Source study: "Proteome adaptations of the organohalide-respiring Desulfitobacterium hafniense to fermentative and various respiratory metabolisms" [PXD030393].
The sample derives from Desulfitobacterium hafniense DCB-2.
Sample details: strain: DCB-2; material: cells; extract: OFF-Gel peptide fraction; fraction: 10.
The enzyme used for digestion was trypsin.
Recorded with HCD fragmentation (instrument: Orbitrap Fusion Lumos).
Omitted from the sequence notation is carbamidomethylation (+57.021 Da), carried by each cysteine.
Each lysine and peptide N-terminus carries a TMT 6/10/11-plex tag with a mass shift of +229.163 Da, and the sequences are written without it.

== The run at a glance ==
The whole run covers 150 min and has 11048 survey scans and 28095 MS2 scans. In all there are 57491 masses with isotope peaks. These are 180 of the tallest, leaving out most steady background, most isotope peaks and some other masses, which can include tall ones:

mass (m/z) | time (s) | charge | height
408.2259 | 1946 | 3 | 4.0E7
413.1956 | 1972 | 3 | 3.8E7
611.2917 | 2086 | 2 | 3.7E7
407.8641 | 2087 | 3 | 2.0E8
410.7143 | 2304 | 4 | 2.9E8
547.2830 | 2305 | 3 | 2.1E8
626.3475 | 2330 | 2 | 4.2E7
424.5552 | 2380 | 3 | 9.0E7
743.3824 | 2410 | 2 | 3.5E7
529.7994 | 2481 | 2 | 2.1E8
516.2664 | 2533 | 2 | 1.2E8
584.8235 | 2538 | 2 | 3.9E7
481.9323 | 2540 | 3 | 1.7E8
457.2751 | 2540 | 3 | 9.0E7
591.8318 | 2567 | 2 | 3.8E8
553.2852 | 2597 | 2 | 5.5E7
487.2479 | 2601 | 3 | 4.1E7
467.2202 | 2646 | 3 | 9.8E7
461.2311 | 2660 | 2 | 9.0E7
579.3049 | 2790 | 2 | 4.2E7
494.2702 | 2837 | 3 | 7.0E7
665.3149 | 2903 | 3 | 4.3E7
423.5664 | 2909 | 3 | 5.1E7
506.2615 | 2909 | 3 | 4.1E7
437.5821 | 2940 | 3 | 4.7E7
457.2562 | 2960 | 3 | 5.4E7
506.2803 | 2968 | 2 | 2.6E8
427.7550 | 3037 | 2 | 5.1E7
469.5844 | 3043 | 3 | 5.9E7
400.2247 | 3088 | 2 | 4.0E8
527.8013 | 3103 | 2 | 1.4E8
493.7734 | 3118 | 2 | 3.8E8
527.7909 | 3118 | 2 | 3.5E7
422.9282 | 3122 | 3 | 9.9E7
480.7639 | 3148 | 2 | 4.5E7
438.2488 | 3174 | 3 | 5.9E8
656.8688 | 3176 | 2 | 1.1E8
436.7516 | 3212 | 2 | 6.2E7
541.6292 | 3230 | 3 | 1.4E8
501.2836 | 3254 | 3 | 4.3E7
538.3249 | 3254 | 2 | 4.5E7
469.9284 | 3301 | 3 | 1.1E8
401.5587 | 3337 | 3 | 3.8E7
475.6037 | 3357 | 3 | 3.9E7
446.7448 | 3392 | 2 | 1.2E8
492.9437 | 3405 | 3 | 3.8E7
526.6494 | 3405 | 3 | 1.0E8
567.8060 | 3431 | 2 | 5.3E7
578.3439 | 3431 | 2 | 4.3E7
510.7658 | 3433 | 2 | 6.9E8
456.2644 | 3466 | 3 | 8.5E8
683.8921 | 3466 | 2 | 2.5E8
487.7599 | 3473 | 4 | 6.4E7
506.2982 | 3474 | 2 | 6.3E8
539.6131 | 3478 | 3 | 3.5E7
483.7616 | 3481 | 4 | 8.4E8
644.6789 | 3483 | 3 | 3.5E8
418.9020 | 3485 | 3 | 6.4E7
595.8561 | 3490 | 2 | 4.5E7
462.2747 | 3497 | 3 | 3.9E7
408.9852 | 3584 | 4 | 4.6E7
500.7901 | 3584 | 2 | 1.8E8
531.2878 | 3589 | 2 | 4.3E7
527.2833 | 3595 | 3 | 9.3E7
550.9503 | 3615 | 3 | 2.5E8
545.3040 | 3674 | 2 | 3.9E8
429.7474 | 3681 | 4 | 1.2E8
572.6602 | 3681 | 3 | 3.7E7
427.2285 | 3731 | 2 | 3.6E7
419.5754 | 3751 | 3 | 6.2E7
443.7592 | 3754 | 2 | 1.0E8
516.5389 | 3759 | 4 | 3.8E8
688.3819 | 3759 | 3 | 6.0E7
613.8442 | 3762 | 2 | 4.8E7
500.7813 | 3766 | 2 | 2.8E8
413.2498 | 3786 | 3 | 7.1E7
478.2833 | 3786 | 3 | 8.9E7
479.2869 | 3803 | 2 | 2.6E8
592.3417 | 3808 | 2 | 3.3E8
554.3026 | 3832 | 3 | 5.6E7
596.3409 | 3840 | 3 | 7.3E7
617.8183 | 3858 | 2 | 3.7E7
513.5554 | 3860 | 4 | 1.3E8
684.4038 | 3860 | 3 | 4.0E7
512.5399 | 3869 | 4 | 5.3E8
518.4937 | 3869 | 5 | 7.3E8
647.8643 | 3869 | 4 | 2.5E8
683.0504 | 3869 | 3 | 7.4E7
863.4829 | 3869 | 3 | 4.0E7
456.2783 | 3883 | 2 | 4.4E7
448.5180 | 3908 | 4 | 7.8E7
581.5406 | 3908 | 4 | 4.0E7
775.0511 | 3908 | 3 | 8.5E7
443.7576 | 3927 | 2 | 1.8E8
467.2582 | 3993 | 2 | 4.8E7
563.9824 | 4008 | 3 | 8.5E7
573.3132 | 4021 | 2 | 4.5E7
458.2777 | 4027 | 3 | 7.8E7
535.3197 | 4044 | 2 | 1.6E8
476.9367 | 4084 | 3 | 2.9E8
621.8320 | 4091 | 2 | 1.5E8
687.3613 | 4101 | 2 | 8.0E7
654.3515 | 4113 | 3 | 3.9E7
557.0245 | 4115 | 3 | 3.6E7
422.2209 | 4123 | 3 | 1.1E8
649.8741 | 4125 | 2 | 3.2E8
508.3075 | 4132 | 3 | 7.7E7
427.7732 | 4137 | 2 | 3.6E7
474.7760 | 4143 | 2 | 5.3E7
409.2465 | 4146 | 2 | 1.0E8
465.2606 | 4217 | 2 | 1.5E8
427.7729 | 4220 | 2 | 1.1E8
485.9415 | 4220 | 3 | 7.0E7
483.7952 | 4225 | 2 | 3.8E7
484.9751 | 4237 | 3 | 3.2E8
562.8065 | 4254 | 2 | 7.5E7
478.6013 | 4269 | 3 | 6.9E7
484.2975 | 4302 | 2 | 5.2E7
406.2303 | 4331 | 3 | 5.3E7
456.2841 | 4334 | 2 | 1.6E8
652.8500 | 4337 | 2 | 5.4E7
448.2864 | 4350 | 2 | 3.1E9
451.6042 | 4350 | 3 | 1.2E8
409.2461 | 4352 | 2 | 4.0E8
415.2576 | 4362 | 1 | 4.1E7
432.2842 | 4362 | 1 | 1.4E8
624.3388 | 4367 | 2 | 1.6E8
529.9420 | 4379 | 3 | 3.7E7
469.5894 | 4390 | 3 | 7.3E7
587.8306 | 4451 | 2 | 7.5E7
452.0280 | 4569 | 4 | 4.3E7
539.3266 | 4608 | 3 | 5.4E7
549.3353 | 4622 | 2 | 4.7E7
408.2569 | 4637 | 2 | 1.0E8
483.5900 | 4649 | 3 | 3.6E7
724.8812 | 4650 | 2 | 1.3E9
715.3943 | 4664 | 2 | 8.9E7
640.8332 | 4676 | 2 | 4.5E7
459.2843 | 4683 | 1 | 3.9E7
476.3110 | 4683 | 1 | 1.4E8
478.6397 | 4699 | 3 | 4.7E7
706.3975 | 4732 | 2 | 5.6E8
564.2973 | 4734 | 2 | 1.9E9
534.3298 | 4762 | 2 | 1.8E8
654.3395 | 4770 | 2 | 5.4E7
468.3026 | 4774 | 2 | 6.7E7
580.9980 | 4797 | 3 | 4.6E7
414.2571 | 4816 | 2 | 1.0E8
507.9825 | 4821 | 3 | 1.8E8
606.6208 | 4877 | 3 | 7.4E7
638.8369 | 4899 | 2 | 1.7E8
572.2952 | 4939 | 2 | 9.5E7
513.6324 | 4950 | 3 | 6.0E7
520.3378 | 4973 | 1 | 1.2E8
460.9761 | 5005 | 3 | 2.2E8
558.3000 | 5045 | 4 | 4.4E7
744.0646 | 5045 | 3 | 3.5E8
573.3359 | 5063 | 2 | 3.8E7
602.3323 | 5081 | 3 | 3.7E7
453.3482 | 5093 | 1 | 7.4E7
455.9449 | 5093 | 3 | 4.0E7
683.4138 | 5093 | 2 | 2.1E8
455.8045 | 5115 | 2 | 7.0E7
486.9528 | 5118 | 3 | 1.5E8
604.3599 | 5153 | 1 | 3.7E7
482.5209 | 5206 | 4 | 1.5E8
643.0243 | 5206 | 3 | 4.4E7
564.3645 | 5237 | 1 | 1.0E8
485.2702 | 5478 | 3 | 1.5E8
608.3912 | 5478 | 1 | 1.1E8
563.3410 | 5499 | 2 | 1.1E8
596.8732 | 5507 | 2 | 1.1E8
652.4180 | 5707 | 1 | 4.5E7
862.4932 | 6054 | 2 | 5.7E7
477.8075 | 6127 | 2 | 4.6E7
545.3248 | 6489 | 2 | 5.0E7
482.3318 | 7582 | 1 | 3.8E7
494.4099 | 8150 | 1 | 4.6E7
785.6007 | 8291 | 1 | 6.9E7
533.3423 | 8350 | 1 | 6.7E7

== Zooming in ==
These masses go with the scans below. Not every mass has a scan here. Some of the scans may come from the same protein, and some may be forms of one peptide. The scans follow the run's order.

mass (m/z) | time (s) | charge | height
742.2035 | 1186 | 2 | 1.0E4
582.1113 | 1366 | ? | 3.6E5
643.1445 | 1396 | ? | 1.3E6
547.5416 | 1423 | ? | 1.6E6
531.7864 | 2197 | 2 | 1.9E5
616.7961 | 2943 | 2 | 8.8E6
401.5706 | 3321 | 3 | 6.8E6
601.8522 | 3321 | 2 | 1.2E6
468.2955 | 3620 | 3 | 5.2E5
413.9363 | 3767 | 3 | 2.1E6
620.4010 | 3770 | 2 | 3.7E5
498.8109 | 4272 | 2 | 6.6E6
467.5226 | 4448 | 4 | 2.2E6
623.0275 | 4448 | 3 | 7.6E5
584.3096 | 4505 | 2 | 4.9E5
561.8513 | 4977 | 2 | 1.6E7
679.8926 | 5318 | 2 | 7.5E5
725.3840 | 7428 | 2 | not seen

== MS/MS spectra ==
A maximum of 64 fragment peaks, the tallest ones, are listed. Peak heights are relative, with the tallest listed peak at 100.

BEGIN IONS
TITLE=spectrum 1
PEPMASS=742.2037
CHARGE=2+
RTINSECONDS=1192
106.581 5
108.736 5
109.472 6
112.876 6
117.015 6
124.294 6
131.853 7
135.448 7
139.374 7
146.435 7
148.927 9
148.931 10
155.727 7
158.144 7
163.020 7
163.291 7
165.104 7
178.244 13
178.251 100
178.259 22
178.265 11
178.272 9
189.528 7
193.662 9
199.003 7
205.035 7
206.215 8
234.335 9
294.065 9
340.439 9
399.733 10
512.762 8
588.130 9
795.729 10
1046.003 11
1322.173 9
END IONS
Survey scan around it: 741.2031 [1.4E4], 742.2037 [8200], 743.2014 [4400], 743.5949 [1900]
Call: unknown

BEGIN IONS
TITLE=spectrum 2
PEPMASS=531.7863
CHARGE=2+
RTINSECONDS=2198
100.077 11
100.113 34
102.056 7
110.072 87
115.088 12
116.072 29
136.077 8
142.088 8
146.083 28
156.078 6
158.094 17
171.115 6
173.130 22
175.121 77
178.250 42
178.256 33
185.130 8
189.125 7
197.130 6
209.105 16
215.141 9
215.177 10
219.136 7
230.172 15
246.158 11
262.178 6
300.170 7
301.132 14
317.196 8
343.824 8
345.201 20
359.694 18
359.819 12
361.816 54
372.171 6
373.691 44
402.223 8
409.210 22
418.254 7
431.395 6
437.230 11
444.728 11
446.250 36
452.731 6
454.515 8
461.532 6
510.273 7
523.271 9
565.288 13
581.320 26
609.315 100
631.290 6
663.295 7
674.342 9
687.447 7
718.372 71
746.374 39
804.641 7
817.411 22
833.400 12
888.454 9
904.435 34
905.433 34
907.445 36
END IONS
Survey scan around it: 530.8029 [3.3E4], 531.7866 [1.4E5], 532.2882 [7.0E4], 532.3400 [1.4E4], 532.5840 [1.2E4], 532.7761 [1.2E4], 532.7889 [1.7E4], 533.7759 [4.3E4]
Call: DTYHAAR [98%]
Protein: Hydroxypyruvate isomerase (Dhaf_1174, B8G117)
Explained peaks: y1 = 175.12, y2 = 246.16, y3 = 317.20, y6 = 718.37, b1 = 345.20, b2 = 446.25, b3 = 609.32, b4 = 746.37, b4(2+) = 373.69, b5 = 817.41, b5(2+) = 409.21, b6 = 888.45, b6(2+) = 444.73, y1-17 = 158.09, y3-17 = 300.17, y4-17 = 437.23, a2 = 418.25, a3 = 581.32, precursor-17(2+) = 523.27, internal-HA = 209.11, internal-YH = 301.13, internal-YHA = 372.17, imm. H = 110.07, imm. Y = 136.08, whole tag = 230.17

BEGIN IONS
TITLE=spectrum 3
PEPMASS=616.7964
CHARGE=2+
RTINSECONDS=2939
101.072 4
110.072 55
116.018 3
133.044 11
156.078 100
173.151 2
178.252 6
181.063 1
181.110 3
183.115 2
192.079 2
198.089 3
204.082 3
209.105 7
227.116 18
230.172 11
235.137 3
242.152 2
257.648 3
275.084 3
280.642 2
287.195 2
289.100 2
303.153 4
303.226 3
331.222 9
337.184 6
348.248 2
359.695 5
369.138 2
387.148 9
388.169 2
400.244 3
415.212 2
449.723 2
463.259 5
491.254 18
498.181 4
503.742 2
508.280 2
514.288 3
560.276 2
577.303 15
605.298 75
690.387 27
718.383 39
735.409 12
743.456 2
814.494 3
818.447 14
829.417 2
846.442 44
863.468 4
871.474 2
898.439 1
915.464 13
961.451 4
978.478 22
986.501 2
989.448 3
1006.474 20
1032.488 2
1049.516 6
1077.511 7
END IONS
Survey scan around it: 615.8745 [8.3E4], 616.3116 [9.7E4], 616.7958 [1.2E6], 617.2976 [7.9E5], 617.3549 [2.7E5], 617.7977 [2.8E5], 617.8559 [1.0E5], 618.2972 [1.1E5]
Call: TCNLQCAH [99%]
Protein: Mycofactocin maturase MftC (Dhaf_3352, B8G2M0)
Explained peaks: y1 = 156.08, y2 = 227.12, y3 = 387.15, b1 = 331.22, b2 = 491.25, b3 = 605.30, b4 = 718.38, b5 = 846.44, b6 = 1006.47, b7 = 1077.51, y2-18 = 209.11, y3-18 = 369.14, y4-17 = 498.18, b5-17 = 829.42, b6-17 = 989.45, a1 = 303.23, a2 = 463.26, a3 = 577.30, a4 = 690.39, a5 = 818.45, a6 = 978.48, a7 = 1049.52, internal-LQ = 242.15, internal-CN = 275.08, internal-QC = 289.10, internal-CNL = 388.17, imm. Q = 101.07, imm. H = 110.07, imm. C(cam) = 133.04, whole tag = 230.17

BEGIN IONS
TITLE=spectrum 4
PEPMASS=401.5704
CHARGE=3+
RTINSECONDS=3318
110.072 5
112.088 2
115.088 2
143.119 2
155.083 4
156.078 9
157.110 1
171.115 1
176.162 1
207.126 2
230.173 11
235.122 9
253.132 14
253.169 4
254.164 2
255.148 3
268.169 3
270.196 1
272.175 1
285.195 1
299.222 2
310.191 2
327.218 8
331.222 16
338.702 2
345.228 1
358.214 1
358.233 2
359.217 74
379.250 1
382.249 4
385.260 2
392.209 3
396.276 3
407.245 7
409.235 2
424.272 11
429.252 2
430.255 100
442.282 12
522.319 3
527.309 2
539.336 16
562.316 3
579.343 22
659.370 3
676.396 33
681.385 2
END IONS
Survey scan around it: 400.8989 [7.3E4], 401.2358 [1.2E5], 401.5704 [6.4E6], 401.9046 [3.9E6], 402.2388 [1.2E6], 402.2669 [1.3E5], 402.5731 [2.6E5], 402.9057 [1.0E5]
Call: EAPPGLRPH [99%]
Protein: Cobalamin (Vitamin B12) biosynthesis CbiG protein (Dhaf_1299, B8G237)
Explained peaks: y1 = 156.08, y2 = 253.13, y3 = 409.24, y4 = 522.32, y5 = 579.34, y6 = 676.40, y6(2+) = 338.70, b1 = 359.22, b2 = 430.26, b3 = 527.31, b5 = 681.39, y2-18 = 235.12, y3-17 = 392.21, y5-17 = 562.32, y6-17 = 659.37, a1 = 331.22, internal-GL-28 = 143.12, internal-PG = 155.08, internal-GL = 171.12, internal-RP = 254.16, internal-PGL = 268.17, internal-LR = 270.20, internal-GLR = 327.22, internal-PGLR = 424.27, imm. H = 110.07, imm. R-17 = 112.09, whole tag = 230.17

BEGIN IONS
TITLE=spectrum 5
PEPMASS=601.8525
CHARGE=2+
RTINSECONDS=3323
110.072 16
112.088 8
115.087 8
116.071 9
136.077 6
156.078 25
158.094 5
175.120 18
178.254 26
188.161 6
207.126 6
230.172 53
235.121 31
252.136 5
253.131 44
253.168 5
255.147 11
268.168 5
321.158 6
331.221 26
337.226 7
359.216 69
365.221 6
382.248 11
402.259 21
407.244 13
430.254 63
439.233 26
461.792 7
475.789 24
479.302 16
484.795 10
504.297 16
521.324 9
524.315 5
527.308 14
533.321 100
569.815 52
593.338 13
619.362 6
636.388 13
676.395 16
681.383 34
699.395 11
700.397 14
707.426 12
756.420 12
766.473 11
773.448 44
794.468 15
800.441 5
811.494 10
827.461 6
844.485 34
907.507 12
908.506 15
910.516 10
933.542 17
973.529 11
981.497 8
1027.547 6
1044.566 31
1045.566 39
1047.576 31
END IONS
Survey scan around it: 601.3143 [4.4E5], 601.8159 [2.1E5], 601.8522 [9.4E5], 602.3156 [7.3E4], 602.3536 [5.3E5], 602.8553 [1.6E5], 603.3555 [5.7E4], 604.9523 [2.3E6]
The same neutral mass as scan 4, in a different charge state and at about the same time. Shared peaks include scan 4's b1, b2, b3, b5, y1, y2 and y6.
Call: EAPPGLRPH [99%]
Protein: Cobalamin (Vitamin B12) biosynthesis CbiG protein (Dhaf_1299, B8G237)
Explained peaks: y1 = 156.08, y2 = 253.13, y6 = 676.40, y7 = 773.45, y8 = 844.49, b1 = 359.22, b2 = 430.25, b3 = 527.31, b5 = 681.38, b6 = 794.47, b7(2+) = 475.79, b8(2+) = 524.32, y2-18 = 235.12, y7-17 = 756.42, y8-17 = 827.46, b7-17 = 933.54, a1 = 331.22, a2 = 402.26, a6 = 766.47, precursor-17(2+) = 593.34, internal-PPG = 252.14, internal-PGL = 268.17, internal-PPGL = 365.22, internal-PPGLR = 521.32, imm. H = 110.07, imm. R-17 = 112.09, whole tag = 230.17

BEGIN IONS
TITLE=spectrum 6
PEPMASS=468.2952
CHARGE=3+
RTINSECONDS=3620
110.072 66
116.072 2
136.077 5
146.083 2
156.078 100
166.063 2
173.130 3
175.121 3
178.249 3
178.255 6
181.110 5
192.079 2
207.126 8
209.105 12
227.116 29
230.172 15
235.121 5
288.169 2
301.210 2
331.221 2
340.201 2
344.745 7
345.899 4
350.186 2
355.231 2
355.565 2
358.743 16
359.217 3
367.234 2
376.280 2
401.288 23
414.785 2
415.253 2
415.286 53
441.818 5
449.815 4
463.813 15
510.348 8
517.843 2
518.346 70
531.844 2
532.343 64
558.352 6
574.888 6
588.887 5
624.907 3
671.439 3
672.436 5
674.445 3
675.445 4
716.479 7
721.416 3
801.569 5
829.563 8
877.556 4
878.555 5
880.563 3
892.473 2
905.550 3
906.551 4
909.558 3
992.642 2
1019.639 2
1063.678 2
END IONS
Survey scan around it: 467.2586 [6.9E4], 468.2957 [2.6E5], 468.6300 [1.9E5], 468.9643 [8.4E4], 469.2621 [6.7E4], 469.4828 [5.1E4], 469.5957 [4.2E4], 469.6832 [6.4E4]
Call: EKLPHIAH [99%]
Protein: Hydroxypyruvate isomerase (Dhaf_1174, B8G117)
Explained peaks: y1 = 156.08, y2 = 227.12, y3 = 340.20, b1 = 359.22, b2 = 716.48, b2(2+) = 358.74, b3 = 829.56, b3(2+) = 415.29, b4(2+) = 463.81, b5 = 1063.68, b5(2+) = 532.34, b6(2+) = 588.89, y2-18 = 209.11, a1 = 331.22, a3 = 801.57, internal-PH-28 = 207.13, internal-PH = 235.12, imm. H = 110.07, whole tag = 230.17

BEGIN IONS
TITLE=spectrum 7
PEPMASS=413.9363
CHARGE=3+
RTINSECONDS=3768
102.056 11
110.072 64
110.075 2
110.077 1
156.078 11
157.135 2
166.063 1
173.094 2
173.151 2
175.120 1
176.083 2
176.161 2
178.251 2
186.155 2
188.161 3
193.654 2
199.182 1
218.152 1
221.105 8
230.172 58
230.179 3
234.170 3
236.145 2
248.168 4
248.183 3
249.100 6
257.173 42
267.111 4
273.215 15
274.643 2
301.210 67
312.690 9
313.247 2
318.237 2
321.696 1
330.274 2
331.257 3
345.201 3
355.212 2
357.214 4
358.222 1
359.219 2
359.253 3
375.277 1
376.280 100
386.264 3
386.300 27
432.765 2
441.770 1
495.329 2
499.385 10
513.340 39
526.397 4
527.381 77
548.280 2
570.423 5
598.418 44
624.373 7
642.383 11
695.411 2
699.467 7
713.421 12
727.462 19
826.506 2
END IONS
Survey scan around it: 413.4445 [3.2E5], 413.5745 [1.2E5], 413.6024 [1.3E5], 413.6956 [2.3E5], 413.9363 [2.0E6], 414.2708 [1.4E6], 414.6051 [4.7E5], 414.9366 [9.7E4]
Call: AIIAEHK [99%]
Protein: Penicillin-binding protein 2 (Dhaf_4348, B8FVF1)
Explained peaks: y1 = 376.28, y2 = 513.34, y2(2+) = 257.17, y3 = 642.38, y3(2+) = 321.70, y4 = 713.42, y4(2+) = 357.21, y5 = 826.51, b1 = 301.21, b3 = 527.38, b4 = 598.42, b5 = 727.46, b6(2+) = 432.77, y1-17 = 359.25, y2-18 = 495.33, y3-18 = 624.37, y3-18(2+) = 312.69, y4-18 = 695.41, a1 = 273.22, a2 = 386.30, a3 = 499.39, a4 = 570.42, a5 = 699.47, internal-EH-18 = 249.10, internal-EH = 267.11, imm. E = 102.06, imm. H = 110.07, whole tag = 230.17

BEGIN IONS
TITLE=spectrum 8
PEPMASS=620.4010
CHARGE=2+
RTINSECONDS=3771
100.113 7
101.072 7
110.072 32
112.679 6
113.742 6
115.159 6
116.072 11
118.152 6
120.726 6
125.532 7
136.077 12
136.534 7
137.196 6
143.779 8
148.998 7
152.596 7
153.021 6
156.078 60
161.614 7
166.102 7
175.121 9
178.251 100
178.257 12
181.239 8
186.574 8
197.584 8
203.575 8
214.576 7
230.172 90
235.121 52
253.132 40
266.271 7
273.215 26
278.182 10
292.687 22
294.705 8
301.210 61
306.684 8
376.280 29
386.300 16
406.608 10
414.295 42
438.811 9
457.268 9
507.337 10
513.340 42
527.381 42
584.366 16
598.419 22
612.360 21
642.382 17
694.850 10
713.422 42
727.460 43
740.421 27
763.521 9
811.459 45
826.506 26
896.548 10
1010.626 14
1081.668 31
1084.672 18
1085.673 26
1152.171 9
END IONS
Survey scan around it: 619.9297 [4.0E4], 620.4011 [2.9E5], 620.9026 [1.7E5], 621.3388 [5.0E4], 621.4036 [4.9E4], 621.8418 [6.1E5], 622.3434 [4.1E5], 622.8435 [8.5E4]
Same neutral mass as scan 7, in a different charge state and at about the same time. The peaks in common include that scan's b3, b4, b5, y1, y2, y3, y4 and y5.
Call: AIIAEHK [99%]
Protein: Penicillin-binding protein 2 (Dhaf_4348, B8FVF1)
Explained peaks: y1 = 376.28, y2 = 513.34, y3 = 642.38, y4 = 713.42, y5 = 826.51, b1 = 301.21, b2 = 414.30, b3 = 527.38, b4 = 598.42, b5 = 727.46, a1 = 273.22, a2 = 386.30, imm. H = 110.07, whole tag = 230.17

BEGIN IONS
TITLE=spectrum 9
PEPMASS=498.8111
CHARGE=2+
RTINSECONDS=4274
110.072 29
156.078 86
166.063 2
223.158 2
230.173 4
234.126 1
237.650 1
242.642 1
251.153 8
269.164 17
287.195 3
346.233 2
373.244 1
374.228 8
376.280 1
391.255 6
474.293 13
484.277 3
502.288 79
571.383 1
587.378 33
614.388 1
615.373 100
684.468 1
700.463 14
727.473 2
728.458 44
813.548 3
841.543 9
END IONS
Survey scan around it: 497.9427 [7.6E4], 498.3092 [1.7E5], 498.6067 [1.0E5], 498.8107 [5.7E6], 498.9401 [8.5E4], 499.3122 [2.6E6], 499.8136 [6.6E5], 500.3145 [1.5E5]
Call: GSQLILH [99%]
Protein: Protein-glutamate methylesterase/protein-glutamine glutaminase (cheB, B8FTR9)
Explained peaks: y1 = 156.08, y2 = 269.16, b1 = 287.20, b2 = 374.23, b3 = 502.29, b4 = 615.37, b5 = 728.46, b6 = 841.54, y2-18 = 251.15, b3-18 = 484.28, a2 = 346.23, a3 = 474.29, a4 = 587.38, a5 = 700.46, a6 = 813.55, imm. H = 110.07, whole tag = 230.17

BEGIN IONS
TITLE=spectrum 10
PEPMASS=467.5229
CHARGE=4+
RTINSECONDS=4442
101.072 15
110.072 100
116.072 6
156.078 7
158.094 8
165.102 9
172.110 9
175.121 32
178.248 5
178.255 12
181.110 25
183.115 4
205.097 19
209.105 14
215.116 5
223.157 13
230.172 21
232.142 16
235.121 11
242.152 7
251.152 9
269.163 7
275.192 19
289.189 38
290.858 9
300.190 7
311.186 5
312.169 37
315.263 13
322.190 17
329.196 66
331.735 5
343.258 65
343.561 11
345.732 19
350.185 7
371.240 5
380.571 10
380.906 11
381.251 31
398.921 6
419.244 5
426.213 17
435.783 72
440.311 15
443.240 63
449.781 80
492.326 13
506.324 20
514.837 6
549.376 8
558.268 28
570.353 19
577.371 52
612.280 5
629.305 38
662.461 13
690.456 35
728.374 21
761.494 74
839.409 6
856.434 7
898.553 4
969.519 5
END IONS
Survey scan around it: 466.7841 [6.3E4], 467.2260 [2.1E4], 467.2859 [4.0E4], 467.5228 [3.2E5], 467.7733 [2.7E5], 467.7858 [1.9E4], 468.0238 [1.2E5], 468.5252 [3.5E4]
Call: LPHIAHIQVADNPGR [99%]
Protein: Hydroxypyruvate isomerase (Dhaf_1174, B8G117)
Explained peaks: y1 = 175.12, y2 = 232.14, y3 = 329.20, y3(2+) = 165.10, y4 = 443.24, y5 = 558.27, y6 = 629.31, y7 = 728.37, y8 = 856.43, y9 = 969.52, b1 = 343.26, b2 = 440.31, b3 = 577.37, b3(2+) = 289.19, b4 = 690.46, b4(2+) = 345.73, b5 = 761.49, b5(2+) = 381.25, b6 = 898.55, b6(2+) = 449.78, b6(3+) = 300.19, b7(2+) = 506.32, b8(2+) = 570.35, b8(3+) = 380.57, y1-17 = 158.09, y2-17 = 215.12, y3-18 = 311.19, y3-17 = 312.17, y4-17 = 426.21, y6-17 = 612.28, y8-17 = 839.41, a1 = 315.26, a3 = 549.38, a4 = 662.46, internal-AH-28 = 181.11, internal-AH = 209.11, internal-HI-28 = 223.16, internal-PH = 235.12, internal-IQ = 242.15, internal-HI = 251.15, internal-HIA = 322.19, internal-PHIA = 419.24, imm. Q = 101.07, imm. H = 110.07, whole tag = 230.17, b8(3+)+i = 380.91

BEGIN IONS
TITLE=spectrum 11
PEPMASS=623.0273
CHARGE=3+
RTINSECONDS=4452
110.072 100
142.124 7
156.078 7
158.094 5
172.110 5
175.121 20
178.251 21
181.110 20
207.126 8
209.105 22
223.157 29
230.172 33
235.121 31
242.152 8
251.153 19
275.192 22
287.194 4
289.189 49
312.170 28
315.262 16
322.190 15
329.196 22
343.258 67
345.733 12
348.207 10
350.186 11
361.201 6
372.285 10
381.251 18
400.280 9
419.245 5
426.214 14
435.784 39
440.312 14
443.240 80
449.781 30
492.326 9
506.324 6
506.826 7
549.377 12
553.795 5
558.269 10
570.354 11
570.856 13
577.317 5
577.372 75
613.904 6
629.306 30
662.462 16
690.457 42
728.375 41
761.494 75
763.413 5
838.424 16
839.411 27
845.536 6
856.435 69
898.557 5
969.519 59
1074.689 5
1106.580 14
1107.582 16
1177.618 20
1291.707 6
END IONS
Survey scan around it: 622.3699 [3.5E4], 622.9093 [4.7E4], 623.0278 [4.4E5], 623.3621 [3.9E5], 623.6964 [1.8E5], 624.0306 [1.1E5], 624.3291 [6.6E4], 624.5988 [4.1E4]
Same neutral mass as scan 10, at another charge and at about the same time. The peaks in common include scan 10's y1, y3, y4, y5, y6, y7, y8 and y9.
Call: LPHIAHIQVADNPGR [99%]
Protein: Hydroxypyruvate isomerase (Dhaf_1174, B8G117)
Explained peaks: y1 = 175.12, y3 = 329.20, y4 = 443.24, y5 = 558.27, y6 = 629.31, y7 = 728.38, y8 = 856.44, y9 = 969.52, y10 = 1106.58, y10(2+) = 553.80, y11 = 1177.62, b1 = 343.26, b2 = 440.31, b3 = 577.37, b3(2+) = 289.19, b4 = 690.46, b4(2+) = 345.73, b5 = 761.49, b5(2+) = 381.25, b6 = 898.56, b6(2+) = 449.78, b7(2+) = 506.32, b8(2+) = 570.35, y1-17 = 158.09, y3-17 = 312.17, y4-17 = 426.21, y8-18 = 838.42, y8-17 = 839.41, a1 = 315.26, a3 = 549.38, a4 = 662.46, internal-AH-28 = 181.11, internal-PH-28 = 207.13, internal-AH = 209.11, internal-HI-28 = 223.16, internal-PH = 235.12, internal-IQ = 242.15, internal-HI = 251.15, internal-HIA = 322.19, internal-PHI = 348.21, internal-PHIA = 419.25, imm. H = 110.07, whole tag = 230.17, b7(2+)+i = 506.83, b8(2+)+i = 570.86, y10+i = 1107.58

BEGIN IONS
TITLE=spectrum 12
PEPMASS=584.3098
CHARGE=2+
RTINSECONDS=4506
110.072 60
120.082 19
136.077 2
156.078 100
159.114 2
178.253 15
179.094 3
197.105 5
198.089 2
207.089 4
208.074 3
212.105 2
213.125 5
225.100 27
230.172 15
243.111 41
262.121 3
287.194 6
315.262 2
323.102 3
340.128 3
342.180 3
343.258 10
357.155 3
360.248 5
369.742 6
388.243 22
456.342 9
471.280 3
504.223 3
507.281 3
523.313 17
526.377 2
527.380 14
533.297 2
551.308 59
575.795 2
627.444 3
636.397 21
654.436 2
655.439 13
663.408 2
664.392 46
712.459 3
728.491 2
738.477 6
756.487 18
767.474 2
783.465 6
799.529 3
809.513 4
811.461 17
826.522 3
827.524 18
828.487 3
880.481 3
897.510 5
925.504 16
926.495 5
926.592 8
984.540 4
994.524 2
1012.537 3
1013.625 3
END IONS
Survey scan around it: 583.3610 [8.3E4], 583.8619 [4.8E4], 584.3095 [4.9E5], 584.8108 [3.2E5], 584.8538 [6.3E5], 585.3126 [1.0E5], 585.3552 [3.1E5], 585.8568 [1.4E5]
Call: GTYIFNSH [99%]
Protein: Peptidase U32 (Dhaf_3558, B8FQB5)
Explained peaks: y1 = 156.08, y2 = 243.11, y3 = 357.16, y4 = 504.22, b1 = 287.19, b2 = 388.24, b3 = 551.31, b4 = 664.39, b5 = 811.46, b6 = 925.50, b7 = 1012.54, y2-18 = 225.10, y3-17 = 340.13, b3-18 = 533.30, b7-18 = 994.52, a2 = 360.25, a3 = 523.31, a4 = 636.40, a5 = 783.47, a6 = 897.51, a7 = 984.54, precursor-17(2+) = 575.80, internal-FN = 262.12, imm. H = 110.07, imm. F = 120.08, imm. Y = 136.08, whole tag = 230.17

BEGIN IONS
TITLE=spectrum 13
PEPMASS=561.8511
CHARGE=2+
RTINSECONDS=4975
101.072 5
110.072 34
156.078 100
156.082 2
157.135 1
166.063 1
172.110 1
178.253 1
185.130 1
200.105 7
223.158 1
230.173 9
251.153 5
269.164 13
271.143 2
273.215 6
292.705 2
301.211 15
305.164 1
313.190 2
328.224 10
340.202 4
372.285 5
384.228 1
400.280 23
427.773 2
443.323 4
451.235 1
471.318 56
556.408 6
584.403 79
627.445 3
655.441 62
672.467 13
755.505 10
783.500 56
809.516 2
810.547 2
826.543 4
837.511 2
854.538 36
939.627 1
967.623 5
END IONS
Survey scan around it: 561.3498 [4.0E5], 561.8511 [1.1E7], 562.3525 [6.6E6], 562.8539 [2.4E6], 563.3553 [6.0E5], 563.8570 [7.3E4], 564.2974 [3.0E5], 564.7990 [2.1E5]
Call: AVALAQALH [99%]
Protein: Hydroxypyruvate isomerase (Dhaf_1174, B8G117)
Explained peaks: y1 = 156.08, y2 = 269.16, y3 = 340.20, b1 = 301.21, b2 = 400.28, b3 = 471.32, b4 = 584.40, b5 = 655.44, b6 = 783.50, b7 = 854.54, b8 = 967.62, y2-18 = 251.15, y4-17 = 451.24, b7-17 = 837.51, a1 = 273.22, a2 = 372.29, a3 = 443.32, a4 = 556.41, a5 = 627.45, a6 = 755.51, a7 = 826.54, a8 = 939.63, internal-AL-28 = 157.14, internal-AQ-28 = 172.11, internal-AL = 185.13, internal-AQ = 200.11, internal-AQA = 271.14, internal-LAQ = 313.19, internal-ALAQ = 384.23, imm. Q = 101.07, imm. H = 110.07, whole tag = 230.17

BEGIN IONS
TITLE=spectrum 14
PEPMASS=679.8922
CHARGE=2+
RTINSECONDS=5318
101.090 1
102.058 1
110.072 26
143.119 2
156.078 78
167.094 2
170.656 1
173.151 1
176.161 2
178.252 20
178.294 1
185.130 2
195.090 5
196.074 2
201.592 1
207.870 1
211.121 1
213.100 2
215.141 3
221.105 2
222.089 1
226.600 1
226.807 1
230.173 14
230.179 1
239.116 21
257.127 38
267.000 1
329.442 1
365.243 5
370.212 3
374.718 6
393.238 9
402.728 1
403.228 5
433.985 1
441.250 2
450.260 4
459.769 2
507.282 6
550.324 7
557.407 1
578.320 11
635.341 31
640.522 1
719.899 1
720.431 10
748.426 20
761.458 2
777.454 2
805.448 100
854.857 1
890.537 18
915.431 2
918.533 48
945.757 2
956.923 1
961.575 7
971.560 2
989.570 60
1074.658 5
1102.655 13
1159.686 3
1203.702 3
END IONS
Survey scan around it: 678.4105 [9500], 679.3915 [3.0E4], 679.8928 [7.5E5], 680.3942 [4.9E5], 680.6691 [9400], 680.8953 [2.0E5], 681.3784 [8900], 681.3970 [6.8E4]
Call: YGGAGLGLAITH [99%]
Protein: histidine kinase (Dhaf_1006, B8FYH9)
Explained peaks: y1 = 156.08, y2 = 257.13, y3 = 370.21, y4 = 441.25, b1 = 393.24, b2 = 450.26, b3 = 507.28, b4 = 578.32, b5 = 635.34, b6 = 748.43, b7 = 805.45, b8 = 918.53, b9 = 989.57, b10 = 1102.66, b11 = 1203.70, y2-18 = 239.12, b9-18 = 971.56, a1 = 365.24, a4 = 550.32, a6 = 720.43, a7 = 777.45, a8 = 890.54, a9 = 961.58, a10 = 1074.66, internal-LA = 185.13, internal-IT = 215.14, imm. H = 110.07, whole tag = 230.17

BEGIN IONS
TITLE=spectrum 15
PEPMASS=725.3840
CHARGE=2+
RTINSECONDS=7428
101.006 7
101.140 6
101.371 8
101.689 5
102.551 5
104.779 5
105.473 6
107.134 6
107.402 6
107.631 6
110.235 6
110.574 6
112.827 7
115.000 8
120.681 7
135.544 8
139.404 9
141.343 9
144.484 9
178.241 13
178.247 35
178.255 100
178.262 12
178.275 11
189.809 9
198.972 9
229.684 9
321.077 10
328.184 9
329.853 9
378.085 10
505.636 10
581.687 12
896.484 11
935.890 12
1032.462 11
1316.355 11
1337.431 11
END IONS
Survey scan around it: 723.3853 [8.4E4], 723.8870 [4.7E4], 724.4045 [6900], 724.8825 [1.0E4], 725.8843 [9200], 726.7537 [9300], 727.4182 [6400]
Call: unidentified

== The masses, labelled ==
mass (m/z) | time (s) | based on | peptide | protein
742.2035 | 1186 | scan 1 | not assigned | -
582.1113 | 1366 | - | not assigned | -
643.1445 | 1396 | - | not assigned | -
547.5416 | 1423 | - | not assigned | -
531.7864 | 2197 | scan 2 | DTYHAAR | Hydroxypyruvate isomerase (B8G117)
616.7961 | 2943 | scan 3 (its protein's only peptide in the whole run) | TCNLQCAH | Mycofactocin maturase MftC (B8G2M0) (rests on one peptide)
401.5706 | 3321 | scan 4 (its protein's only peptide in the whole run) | EAPPGLRPH | Cobalamin (Vitamin B12) biosynthesis CbiG protein (B8G237) (rests on one peptide)
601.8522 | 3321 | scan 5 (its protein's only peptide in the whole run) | EAPPGLRPH | Cobalamin (Vitamin B12) biosynthesis CbiG protein (B8G237) (rests on one peptide)
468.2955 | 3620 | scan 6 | EKLPHIAH | Hydroxypyruvate isomerase (B8G117)
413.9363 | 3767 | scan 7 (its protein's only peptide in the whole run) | AIIAEHK | Penicillin-binding protein 2 (B8FVF1) (rests on one peptide)
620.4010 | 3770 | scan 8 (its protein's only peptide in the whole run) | AIIAEHK | Penicillin-binding protein 2 (B8FVF1) (rests on one peptide)
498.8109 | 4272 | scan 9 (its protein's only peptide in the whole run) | GSQLILH | cheB (rests on one peptide)
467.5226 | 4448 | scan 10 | LPHIAHIQVADNPGR | Hydroxypyruvate isomerase (B8G117)
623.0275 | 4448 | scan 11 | LPHIAHIQVADNPGR | Hydroxypyruvate isomerase (B8G117)
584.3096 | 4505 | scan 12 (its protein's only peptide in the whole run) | GTYIFNSH | Peptidase U32 (B8FQB5) (rests on one peptide)
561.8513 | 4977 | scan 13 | AVALAQALH | Hydroxypyruvate isomerase (B8G117)
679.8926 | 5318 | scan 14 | YGGAGLGLAITH | histidine kinase (B8FYH9)
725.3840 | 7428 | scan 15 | not assigned | -

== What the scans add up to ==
- Scans 2, 6, 10, 11 and 13: 4 peptides of Hydroxypyruvate isomerase (Dhaf_1174, B8G117). These scans cover residues 94-102, 182-188 and 199-215 of its 262 residues.